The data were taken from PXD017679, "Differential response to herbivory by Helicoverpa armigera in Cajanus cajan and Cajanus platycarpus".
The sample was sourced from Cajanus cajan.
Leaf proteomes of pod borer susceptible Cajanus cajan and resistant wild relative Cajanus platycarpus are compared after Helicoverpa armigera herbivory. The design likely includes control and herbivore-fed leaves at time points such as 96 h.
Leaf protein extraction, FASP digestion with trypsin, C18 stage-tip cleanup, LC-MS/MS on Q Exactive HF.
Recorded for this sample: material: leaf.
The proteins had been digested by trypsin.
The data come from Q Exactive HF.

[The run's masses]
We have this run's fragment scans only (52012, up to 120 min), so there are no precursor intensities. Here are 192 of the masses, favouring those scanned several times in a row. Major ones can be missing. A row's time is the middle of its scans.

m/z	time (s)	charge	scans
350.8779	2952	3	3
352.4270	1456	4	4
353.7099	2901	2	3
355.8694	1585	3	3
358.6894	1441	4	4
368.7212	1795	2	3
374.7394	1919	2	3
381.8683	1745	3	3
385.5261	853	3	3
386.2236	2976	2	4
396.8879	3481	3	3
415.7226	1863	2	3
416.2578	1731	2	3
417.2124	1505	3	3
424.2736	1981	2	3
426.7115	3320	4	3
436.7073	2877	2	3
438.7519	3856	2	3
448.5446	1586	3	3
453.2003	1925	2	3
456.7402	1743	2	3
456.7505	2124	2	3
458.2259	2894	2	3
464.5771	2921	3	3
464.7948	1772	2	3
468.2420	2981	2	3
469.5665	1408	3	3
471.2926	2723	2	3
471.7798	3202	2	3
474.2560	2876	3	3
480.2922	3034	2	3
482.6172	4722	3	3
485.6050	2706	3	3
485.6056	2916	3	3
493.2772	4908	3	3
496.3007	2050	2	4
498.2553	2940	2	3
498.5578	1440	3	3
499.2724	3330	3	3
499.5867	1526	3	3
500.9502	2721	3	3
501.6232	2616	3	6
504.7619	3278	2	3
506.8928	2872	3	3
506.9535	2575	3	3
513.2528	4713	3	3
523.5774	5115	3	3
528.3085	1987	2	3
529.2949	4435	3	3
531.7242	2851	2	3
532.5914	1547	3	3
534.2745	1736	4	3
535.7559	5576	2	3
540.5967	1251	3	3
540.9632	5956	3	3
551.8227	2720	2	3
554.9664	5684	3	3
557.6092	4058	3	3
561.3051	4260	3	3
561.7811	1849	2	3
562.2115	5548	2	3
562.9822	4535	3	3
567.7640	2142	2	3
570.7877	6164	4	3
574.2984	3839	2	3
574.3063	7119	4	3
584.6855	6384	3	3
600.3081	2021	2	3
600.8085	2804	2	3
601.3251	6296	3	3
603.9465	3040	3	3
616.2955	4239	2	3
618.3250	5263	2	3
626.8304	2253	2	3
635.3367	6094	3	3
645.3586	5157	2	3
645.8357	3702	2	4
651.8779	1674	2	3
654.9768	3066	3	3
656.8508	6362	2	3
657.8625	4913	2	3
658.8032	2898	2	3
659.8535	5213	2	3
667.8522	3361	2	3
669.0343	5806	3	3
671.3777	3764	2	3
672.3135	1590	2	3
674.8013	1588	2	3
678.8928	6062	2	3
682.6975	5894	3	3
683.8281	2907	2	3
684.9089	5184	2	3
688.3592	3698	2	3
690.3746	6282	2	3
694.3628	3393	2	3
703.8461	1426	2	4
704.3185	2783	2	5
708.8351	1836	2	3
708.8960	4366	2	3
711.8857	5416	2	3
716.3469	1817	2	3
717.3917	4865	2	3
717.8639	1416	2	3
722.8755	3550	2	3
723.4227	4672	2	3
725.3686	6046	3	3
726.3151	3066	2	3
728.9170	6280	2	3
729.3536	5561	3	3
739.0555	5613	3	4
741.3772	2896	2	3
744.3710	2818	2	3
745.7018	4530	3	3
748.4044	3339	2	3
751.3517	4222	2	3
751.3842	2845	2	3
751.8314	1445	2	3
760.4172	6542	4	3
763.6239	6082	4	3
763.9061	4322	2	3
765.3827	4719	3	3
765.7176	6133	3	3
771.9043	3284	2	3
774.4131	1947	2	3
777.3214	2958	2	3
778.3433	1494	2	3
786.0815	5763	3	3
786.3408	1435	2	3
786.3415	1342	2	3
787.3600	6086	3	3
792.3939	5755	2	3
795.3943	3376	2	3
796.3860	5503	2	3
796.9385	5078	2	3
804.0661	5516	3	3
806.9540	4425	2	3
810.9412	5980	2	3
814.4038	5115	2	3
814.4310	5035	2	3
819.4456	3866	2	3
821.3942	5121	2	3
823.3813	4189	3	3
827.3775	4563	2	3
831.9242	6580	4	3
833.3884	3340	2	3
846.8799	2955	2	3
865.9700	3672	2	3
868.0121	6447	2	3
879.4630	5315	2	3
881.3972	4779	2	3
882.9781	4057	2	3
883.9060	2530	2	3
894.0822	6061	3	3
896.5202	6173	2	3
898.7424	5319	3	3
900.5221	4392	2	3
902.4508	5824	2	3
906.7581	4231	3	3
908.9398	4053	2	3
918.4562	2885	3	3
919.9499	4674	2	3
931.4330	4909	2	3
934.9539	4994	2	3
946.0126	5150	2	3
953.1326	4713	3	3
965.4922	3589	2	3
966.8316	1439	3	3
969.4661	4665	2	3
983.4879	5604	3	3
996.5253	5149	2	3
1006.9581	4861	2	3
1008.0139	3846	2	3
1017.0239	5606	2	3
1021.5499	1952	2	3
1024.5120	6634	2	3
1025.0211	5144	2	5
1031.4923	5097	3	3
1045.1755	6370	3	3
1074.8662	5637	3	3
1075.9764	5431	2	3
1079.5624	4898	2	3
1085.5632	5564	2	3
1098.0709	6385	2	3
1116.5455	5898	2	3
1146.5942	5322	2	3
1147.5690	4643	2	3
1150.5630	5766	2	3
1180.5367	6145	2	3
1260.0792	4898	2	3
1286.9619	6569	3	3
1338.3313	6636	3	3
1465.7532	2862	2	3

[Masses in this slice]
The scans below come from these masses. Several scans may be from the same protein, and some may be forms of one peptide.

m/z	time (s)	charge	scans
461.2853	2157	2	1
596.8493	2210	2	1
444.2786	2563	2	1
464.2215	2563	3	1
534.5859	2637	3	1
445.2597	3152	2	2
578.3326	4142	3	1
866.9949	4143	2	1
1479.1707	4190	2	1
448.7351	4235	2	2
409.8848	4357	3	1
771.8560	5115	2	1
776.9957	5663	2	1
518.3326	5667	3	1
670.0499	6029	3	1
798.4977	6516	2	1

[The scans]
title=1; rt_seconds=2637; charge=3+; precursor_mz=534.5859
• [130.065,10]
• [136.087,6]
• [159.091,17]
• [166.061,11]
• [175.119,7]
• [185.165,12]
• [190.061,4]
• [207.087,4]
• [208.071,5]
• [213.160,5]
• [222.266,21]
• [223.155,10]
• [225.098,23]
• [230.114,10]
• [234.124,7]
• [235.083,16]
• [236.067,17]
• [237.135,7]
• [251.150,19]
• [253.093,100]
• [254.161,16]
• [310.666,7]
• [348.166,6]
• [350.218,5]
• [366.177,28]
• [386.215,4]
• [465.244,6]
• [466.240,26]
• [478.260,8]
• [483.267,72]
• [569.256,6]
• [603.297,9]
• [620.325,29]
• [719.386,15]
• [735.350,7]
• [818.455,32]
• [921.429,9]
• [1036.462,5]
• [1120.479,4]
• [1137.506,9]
Sequences that fit:
  DHIVTDWDHPRPN | secure, 99%
Ion assignments: [(159.091, "imm. W"), (185.165, "internal IV-28"), (213.160, "internal IV"), (223.155, "internal HI-28"), (225.098, "a2"), (230.114, "y2"), (235.083, "b2-18"), (251.150, "internal HI"), (253.093, "b2"), (254.161, "internal PR"), (310.666, "y5^2"), (348.166, "b3-18"), (350.218, "internal HIV"), (366.177, "b3"), (386.215, "y3"), (465.244, "b4"), (466.240, "y4-17"), (483.267, "y4"), (569.256, "y9^2"), (603.297, "y5-17"), (620.325, "y5"), (735.350, "y6"), (921.429, "y7"), (1036.462, "y8"), (1120.479, "y9-17"), (1137.506, "y9")]

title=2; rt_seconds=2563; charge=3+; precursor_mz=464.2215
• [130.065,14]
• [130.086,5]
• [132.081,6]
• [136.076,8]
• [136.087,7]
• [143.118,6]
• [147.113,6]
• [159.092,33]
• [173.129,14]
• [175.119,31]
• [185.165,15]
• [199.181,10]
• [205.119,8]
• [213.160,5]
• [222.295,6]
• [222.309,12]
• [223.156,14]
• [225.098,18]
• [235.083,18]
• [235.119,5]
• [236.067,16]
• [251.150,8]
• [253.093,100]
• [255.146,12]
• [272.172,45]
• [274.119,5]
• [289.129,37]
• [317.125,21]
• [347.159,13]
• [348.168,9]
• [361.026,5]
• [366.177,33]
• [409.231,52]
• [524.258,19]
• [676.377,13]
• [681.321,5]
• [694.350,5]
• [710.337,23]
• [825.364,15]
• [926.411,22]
Compared with scan 1, the neutral mass is about 211.09 Da lighter. The peaks in common include scan 1's b2 and b3. Shifted by that mass, divided by the ion's charge: scan 1's y3 to 175.119 (y1 here), y4 to 272.172 (y2 here), y5 to 409.231 (y3 here), y5^2 to 205.119 (y3^2 here), y6 to 524.258 (y4 here).
Sequences that fit:
  DHIVTDWDHPR | secure, 99%
Ion assignments: [(159.092, "imm. W"), (175.119, "y1"), (185.165, "internal IV-28"), (205.119, "y3^2"), (213.160, "internal IV"), (223.156, "internal HI-28"), (225.098, "a2"), (235.083, "b2-18"), (235.119, "internal HP"), (251.150, "internal HI"), (253.093, "b2"), (255.146, "y2-17"), (272.172, "y2"), (347.159, "y5-17^2"), (348.168, "b3-18"), (366.177, "b3"), (409.231, "y3"), (524.258, "y4"), (681.321, "b6"), (710.337, "y5"), (825.364, "y6"), (926.411, "y7")]

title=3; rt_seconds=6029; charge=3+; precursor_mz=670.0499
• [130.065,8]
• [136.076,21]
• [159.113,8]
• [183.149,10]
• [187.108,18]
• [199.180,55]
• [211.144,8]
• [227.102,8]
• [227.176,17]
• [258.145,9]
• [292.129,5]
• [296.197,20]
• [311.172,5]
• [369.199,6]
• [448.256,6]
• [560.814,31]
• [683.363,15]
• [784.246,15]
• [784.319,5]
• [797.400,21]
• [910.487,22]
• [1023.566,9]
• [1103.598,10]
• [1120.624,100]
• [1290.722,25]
Sequences that fit:
  LISVAAYGLPLLNSVQHGR | probable, 90%
Ion assignments: [(136.076, "imm. Y"), (159.113, "internal SV-28"), (183.149, "internal LP-28"), (187.108, "internal SV"), (199.180, "a2"), (211.144, "internal LP"), (227.176, "b2"), (258.145, "internal SVA"), (292.129, "internal AYG"), (296.197, "b3-18"), (369.199, "y3"), (560.814, "y10^2"), (683.363, "y6"), (797.400, "y7"), (910.487, "y8"), (1023.566, "y9"), (1103.598, "y10-17"), (1120.624, "y10"), (1290.722, "y12")]

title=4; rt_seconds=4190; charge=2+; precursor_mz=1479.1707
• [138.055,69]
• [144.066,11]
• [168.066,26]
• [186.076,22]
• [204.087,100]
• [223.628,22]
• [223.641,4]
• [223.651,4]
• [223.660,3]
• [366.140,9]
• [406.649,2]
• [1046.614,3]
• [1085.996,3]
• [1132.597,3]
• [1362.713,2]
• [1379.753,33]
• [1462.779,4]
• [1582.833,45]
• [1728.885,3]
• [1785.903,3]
Sequences that fit: unknown

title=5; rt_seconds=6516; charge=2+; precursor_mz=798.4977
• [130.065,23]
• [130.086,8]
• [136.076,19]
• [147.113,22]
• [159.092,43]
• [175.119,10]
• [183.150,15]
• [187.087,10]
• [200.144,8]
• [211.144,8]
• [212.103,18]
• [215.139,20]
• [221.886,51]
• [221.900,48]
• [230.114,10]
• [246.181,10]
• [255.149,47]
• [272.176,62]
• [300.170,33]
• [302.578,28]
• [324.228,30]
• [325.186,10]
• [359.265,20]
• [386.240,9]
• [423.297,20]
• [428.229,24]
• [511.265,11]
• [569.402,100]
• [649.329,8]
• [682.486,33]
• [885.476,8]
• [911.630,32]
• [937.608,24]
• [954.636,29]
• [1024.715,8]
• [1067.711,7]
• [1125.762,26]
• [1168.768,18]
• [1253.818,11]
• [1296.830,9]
Sequences that fit:
  WLQTITK(+43.01)LPILVK | probable, 90%
Ion assignments: [(130.086, "y1-17"), (147.113, "y1"), (159.092, "imm. W"), (183.150, "internal LP-28"), (211.144, "internal LP"), (212.103, "internal QT-18"), (215.139, "internal TI"), (230.114, "internal QT"), (246.181, "y2"), (272.176, "a2"), (300.170, "b2"), (324.228, "internal LPI"), (359.265, "y3"), (386.240, "internal ITK(+43.01)"), (423.297, "internal PILV"), (428.229, "b3"), (511.265, "b4-18"), (569.402, "y5"), (682.486, "y6"), (937.608, "y8-17"), (954.636, "y8"), (1067.711, "y9"), (1168.768, "y10"), (1296.830, "y11")]

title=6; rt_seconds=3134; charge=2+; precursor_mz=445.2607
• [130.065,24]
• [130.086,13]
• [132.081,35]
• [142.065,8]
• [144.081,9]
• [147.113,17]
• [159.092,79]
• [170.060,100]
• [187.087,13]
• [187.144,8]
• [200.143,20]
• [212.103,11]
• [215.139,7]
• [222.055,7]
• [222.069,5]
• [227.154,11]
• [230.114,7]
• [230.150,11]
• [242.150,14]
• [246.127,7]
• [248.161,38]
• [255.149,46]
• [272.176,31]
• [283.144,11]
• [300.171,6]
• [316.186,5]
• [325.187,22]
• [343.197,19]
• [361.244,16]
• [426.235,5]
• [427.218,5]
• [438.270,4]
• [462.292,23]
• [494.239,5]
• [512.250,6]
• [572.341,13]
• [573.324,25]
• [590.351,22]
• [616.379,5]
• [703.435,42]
Relative to scan 5, the neutral mass is about 706.47 Da lighter. Shared peaks include that scan's b2 and y1. Shifted by that mass: scan 5's y8 to 248.161 (y2 here), y9 to 361.244 (y3 here), y10 to 462.292 (y4 here), y11 to 590.351 (y5 here).
Sequences that fit:
  WLQTITK | secure, 99%
Ion assignments: [(130.086, "y1-17"), (147.113, "y1"), (159.092, "imm. W"), (187.144, "internal TI-28"), (212.103, "internal QT-18"), (215.139, "internal TI"), (230.114, "internal QT"), (230.150, "y2-18"), (242.150, "internal LQ"), (248.161, "y2"), (272.176, "a2"), (300.171, "b2"), (316.186, "internal TIT"), (325.187, "internal LQT-18"), (343.197, "internal LQT"), (361.244, "y3"), (462.292, "y4"), (512.250, "b4-17"), (572.341, "y5-18"), (573.324, "y5-17"), (590.351, "y5"), (703.435, "y6")]

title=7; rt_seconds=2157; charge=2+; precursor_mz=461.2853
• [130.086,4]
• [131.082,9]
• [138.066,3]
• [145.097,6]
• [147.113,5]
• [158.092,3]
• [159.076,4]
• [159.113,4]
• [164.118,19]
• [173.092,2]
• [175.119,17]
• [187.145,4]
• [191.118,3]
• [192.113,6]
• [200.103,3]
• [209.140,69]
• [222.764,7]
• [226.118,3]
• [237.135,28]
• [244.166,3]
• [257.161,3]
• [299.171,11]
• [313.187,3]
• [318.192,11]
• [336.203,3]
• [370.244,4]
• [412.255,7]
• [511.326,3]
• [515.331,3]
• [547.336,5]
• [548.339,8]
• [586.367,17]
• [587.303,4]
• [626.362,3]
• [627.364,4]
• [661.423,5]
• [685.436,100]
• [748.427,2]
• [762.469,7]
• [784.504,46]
Sequences that fit:
  HVVAQLVR | secure, 99%
Ion assignments: [(158.092, "y1-17"), (175.119, "y1"), (200.103, "internal AQ"), (209.140, "a2"), (237.135, "b2"), (257.161, "y2-17"), (299.171, "internal VAQ"), (313.187, "internal AQL"), (318.192, "b3-18"), (336.203, "b3"), (370.244, "y3-17"), (412.255, "internal VAQL"), (515.331, "y4"), (586.367, "y5"), (685.436, "y6"), (784.504, "y7")]

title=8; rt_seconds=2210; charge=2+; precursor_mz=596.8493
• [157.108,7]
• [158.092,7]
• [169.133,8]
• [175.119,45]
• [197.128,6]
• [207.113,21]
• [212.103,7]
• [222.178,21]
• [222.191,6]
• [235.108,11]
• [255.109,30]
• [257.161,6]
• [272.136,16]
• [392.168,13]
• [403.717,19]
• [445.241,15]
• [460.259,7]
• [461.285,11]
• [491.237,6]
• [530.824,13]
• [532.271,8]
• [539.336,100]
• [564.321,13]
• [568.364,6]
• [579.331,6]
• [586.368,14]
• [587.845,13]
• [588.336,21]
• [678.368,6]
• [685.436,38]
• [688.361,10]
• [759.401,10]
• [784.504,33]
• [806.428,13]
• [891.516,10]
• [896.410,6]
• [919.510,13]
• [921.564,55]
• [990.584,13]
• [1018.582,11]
Relative to scan 7, this peptide measures about 271.13 Da heavier. Recurring here: scan 7's y1, y5, y6 and y7.
Sequences that fit:
  DRHVVAQLVR | secure, 99%
Ion assignments: [(157.108, "y1-18"), (158.092, "y1-17"), (175.119, "y1"), (255.109, "b2-17"), (257.161, "y2-17"), (272.136, "b2"), (392.168, "b3-17"), (403.717, "b7^2"), (460.259, "b8^2"), (461.285, "y8^2"), (491.237, "b4-17"), (530.824, "y9-17^2"), (539.336, "y9^2"), (586.368, "y5"), (587.845, "precursor-18^2"), (588.336, "precursor-17^2"), (678.368, "b6"), (685.436, "y6"), (784.504, "y7"), (806.428, "b7"), (891.516, "a8"), (919.510, "b8"), (921.564, "y8"), (990.584, "a9"), (1018.582, "b9")]

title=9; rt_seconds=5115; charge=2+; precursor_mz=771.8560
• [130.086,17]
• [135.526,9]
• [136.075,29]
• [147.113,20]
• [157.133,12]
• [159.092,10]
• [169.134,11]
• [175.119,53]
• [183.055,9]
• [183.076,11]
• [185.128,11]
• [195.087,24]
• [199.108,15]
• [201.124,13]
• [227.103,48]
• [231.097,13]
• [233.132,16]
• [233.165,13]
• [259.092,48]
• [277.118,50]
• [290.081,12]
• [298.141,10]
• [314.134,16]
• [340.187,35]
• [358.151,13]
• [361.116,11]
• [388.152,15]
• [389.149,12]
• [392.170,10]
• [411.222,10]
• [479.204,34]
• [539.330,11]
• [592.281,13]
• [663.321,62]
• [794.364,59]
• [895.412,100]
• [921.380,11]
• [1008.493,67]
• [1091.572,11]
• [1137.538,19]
Sequences that fit:
  EEFELTMALSGC(+57.02)R | probable, 90%
Ion assignments: [(157.133, "internal AL-28"), (175.119, "y1"), (185.128, "internal AL"), (201.124, "internal LS"), (231.097, "a2"), (259.092, "b2"), (277.118, "internal EF"), (388.152, "b3-18"), (392.170, "y3"), (479.204, "y4"), (592.281, "y5"), (663.321, "y6"), (794.364, "y7"), (895.412, "y8"), (1008.493, "y9"), (1137.538, "y10")]

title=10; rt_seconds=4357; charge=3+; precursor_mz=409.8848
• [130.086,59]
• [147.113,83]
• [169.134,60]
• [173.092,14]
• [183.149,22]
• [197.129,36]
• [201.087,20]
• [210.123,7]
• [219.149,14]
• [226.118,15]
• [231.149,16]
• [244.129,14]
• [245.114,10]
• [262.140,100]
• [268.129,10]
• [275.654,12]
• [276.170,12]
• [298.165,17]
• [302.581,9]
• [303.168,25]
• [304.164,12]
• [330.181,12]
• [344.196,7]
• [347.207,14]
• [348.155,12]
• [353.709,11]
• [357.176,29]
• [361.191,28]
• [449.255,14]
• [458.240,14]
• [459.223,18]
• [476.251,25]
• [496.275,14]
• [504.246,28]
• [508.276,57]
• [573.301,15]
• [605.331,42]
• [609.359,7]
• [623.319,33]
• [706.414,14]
Sequences that fit:
  FKAEFPVFDK | secure, 99%
Ion assignments: [(130.086, "y1-17"), (147.113, "y1"), (169.134, "internal PV-28"), (173.092, "internal AE-28"), (197.129, "internal PV"), (201.087, "internal AE"), (244.129, "y2-18"), (245.114, "y2-17"), (262.140, "y2"), (276.170, "b2"), (303.168, "y5^2"), (330.181, "b3-17"), (344.196, "internal FPV"), (347.207, "b3"), (348.155, "internal AEF"), (458.240, "b4-18"), (459.223, "b4-17"), (476.251, "b4"), (508.276, "y4"), (605.331, "y5"), (623.319, "b5")]

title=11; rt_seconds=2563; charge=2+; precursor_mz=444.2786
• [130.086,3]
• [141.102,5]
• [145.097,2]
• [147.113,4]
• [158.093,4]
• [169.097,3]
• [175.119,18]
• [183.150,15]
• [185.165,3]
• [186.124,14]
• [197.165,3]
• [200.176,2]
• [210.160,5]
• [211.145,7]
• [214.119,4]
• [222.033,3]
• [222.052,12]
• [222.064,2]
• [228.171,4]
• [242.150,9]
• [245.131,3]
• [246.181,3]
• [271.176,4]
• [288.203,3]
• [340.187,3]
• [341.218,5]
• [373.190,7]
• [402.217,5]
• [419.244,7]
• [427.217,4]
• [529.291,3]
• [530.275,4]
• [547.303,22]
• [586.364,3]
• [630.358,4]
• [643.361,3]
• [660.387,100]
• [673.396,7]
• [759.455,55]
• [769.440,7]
Sequences that fit:
  KVLQMLR | secure, 99%
Ion assignments: [(158.093, "y1-17"), (175.119, "y1"), (200.176, "a2"), (210.160, "b2-18"), (211.145, "b2-17"), (228.171, "b2"), (242.150, "internal LQ"), (245.131, "internal ML"), (271.176, "y2-17"), (288.203, "y2"), (341.218, "internal VLQ"), (373.190, "internal LQM"), (402.217, "y3-17"), (419.244, "y3"), (529.291, "y4-18"), (530.275, "y4-17"), (547.303, "y4"), (643.361, "y5-17"), (660.387, "y5"), (759.455, "y6")]

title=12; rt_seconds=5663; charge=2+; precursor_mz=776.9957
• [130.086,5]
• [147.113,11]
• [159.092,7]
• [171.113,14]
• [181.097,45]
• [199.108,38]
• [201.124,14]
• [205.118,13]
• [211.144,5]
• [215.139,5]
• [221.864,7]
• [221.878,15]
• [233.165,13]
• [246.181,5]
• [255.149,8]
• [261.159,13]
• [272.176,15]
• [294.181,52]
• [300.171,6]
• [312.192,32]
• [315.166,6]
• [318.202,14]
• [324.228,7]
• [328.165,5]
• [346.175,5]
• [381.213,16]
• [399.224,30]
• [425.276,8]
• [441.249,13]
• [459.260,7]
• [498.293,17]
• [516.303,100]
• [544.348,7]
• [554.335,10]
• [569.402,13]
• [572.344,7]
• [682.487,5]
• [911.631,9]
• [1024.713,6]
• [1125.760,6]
Against scan 5, the neutral mass is about 43.00 Da lighter. The peaks in common include that scan's b2, y1, y2, y5 and y6. Shifted by that mass: that scan's y8 to 911.631, y9 to 1024.713, y10 to 1125.760.
Sequences that fit:
  WLQTITKLPILVK | probable, 90%
Ion assignments: [(130.086, "y1-17"), (147.113, "y1"), (159.092, "imm. W"), (246.181, "y2"), (272.176, "a2"), (300.171, "b2"), (569.402, "y5"), (682.487, "y6"), (911.631, "y8"), (1024.713, "y9"), (1125.760, "y10")]

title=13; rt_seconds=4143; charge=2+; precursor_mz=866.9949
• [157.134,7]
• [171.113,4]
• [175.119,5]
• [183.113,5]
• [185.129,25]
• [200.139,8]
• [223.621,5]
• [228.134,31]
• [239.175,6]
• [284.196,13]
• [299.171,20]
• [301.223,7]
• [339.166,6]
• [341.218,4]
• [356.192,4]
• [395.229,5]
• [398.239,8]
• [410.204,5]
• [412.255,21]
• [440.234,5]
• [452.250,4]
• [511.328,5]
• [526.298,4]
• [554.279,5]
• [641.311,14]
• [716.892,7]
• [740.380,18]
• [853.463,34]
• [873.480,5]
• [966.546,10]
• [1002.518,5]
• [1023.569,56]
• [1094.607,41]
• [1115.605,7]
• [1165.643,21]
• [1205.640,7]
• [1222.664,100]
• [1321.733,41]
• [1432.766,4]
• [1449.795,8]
Sequences that fit:
  IAVQVGAAGIIVSNHGAR | secure, 99%
Ion assignments: [(157.134, "a2"), (171.113, "internal AV"), (175.119, "y1"), (185.129, "b2"), (200.139, "internal VQ-28"), (228.134, "internal VQ"), (284.196, "b3"), (299.171, "internal AVQ"), (356.192, "internal QVGA"), (395.229, "b4-17"), (398.239, "internal AVQV"), (412.255, "b4"), (440.234, "y4"), (511.328, "b5"), (554.279, "y5"), (641.311, "y6"), (716.892, "y15-17^2"), (740.380, "y7"), (853.463, "y8"), (966.546, "y9"), (1023.569, "y10"), (1094.607, "y11"), (1165.643, "y12"), (1205.640, "y13-17"), (1222.664, "y13"), (1321.733, "y14"), (1432.766, "y15-17"), (1449.795, "y15")]

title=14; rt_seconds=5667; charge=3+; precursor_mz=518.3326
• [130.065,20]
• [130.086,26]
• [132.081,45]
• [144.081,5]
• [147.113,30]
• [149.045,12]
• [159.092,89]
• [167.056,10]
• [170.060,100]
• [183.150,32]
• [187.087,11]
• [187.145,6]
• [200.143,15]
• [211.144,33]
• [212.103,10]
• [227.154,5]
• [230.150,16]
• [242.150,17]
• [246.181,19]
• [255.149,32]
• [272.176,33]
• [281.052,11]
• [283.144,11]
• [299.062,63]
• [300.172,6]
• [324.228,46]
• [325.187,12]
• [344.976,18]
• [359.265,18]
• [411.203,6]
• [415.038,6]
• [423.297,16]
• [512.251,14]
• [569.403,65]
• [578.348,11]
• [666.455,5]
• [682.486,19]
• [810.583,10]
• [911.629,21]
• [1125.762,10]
Same neutral mass as scan 12, in a different charge state and at about the same time. Shared peaks include scan 12's b2, y1, y2, y5, y6, y8 and y10.
Sequences that fit:
  WLQTITKLPILVK | secure, 99%
Ion assignments: [(130.086, "y1-17"), (147.113, "y1"), (159.092, "imm. W"), (246.181, "y2"), (272.176, "a2"), (300.172, "b2"), (324.228, "internal LPI"), (359.265, "y3"), (411.203, "b3-17"), (423.297, "internal PILV"), (512.251, "b4-17"), (569.403, "y5"), (682.486, "y6"), (810.583, "y7"), (911.629, "y8"), (1125.762, "y10")]

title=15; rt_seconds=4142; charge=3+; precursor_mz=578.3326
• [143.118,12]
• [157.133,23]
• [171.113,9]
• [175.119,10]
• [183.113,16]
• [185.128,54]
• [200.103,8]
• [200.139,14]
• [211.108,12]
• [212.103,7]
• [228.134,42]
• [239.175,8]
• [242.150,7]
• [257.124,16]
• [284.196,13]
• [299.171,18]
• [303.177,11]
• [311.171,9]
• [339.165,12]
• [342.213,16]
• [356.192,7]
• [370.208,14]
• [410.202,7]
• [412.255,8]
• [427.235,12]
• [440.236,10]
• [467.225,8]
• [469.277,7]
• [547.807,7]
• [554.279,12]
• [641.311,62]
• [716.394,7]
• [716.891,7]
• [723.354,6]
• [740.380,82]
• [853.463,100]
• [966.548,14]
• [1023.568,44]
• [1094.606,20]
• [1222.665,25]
The same neutral mass as scan 13, in a different charge state and at about the same time. Recurring here: that scan's y5, y6, y7, y8, y9, y10, y11 and y13.
Sequences that fit:
  IAVQVGAAGIIVSNHGAR | secure, 99%
Ion assignments: [(143.118, "internal AV-28"), (157.133, "a2"), (171.113, "internal AV"), (175.119, "y1"), (185.128, "b2"), (200.103, "internal GAA"), (200.139, "internal VQ-28"), (228.134, "internal VQ"), (242.150, "internal AGI"), (257.124, "internal GAAG"), (284.196, "b3"), (299.171, "internal AVQ"), (303.177, "y3"), (356.192, "internal QVGA"), (412.255, "b4"), (427.235, "y8^2"), (440.236, "y4"), (547.807, "y11^2"), (554.279, "y5"), (641.311, "y6"), (716.394, "y15-18^2"), (716.891, "y15-17^2"), (723.354, "y7-17"), (740.380, "y7"), (853.463, "y8"), (966.548, "y9"), (1023.568, "y10"), (1094.606, "y11"), (1222.665, "y13")]

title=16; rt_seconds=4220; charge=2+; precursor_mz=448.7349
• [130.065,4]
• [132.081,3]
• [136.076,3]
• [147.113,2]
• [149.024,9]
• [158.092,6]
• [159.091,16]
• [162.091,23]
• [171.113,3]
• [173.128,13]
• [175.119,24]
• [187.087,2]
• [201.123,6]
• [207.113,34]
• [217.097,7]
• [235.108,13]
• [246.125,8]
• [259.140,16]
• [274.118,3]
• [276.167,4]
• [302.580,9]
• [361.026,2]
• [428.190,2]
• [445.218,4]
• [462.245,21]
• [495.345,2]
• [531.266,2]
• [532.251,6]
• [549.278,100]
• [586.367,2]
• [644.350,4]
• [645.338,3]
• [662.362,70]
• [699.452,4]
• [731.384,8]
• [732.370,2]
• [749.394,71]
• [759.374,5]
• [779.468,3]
Sequences that fit:
  FSLSWTR | uncertain, 50%
  FSISWTR | uncertain, 50%
Ion assignments for the leading candidate: [(158.092, "y1-17"), (159.091, "imm. W"), (173.128, "internal SL-28"), (175.119, "y1"), (201.123, "internal SL"), (207.113, "a2"), (217.097, "b2-18"), (235.108, "b2"), (246.125, "internal SW-28"), (259.140, "y2-17"), (274.118, "internal SW"), (276.167, "y2"), (445.218, "y3-17"), (462.245, "y3"), (531.266, "y4-18"), (532.251, "y4-17"), (549.278, "y4"), (644.350, "y5-18"), (645.338, "y5-17"), (662.362, "y5"), (731.384, "y6-18"), (732.370, "y6-17"), (749.394, "y6")]

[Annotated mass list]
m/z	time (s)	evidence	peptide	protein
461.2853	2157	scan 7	HVVAQLVR	(S)-2-hydroxy-acid oxidase (A0A151SW34)
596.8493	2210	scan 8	DRHVVAQLVR	(S)-2-hydroxy-acid oxidase (A0A151SW34)
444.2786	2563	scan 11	KVLQMLR	(S)-2-hydroxy-acid oxidase (A0A151SW34)
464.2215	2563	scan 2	DHIVTDWDHPR	(S)-2-hydroxy-acid oxidase (A0A151SW34)
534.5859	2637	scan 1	DHIVTDWDHPRPN	(S)-2-hydroxy-acid oxidase (A0A151SW34)
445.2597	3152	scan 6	WLQTITK	(S)-2-hydroxy-acid oxidase (A0A151SW34)
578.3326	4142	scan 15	IAVQVGAAGIIVSNHGAR	(S)-2-hydroxy-acid oxidase (A0A151SW34)
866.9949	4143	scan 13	IAVQVGAAGIIVSNHGAR	(S)-2-hydroxy-acid oxidase (A0A151SW34)
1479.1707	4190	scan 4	no label	-
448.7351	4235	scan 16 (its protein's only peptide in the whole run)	FSLSWTR (I or L uncertain)	Beta-glucosidase 6 (A0A151U0T3) (rests on one peptide)
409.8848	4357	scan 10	FKAEFPVFDK	Glutathione peroxidase (A0A151TEY6)
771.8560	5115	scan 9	EEFELTMALSGC(+57.02)R	(S)-2-hydroxy-acid oxidase (A0A151SW34)
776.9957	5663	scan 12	WLQTITKLPILVK	(S)-2-hydroxy-acid oxidase (A0A151SW34)
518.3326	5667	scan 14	WLQTITKLPILVK	(S)-2-hydroxy-acid oxidase (A0A151SW34)
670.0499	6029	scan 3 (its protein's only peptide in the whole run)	LISVAAYGLPLLNSVQHGR	Protein TIC 20 (A0A151TB04) (rests on one peptide)
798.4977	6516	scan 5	WLQTITK(+43.01)LPILVK	(S)-2-hydroxy-acid oxidase (A0A151SW34)

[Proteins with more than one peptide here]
- Scans 1, 2, 5, 6, 7, 8, 9, 11, 12, 13, 14 and 15: 9 peptides of (S)-2-hydroxy-acid oxidase (KK1_014425, A0A151SW34). These scans cover residues 133-142, 218-230, 240-257, 325-344 and 352-364 of its 373 residues.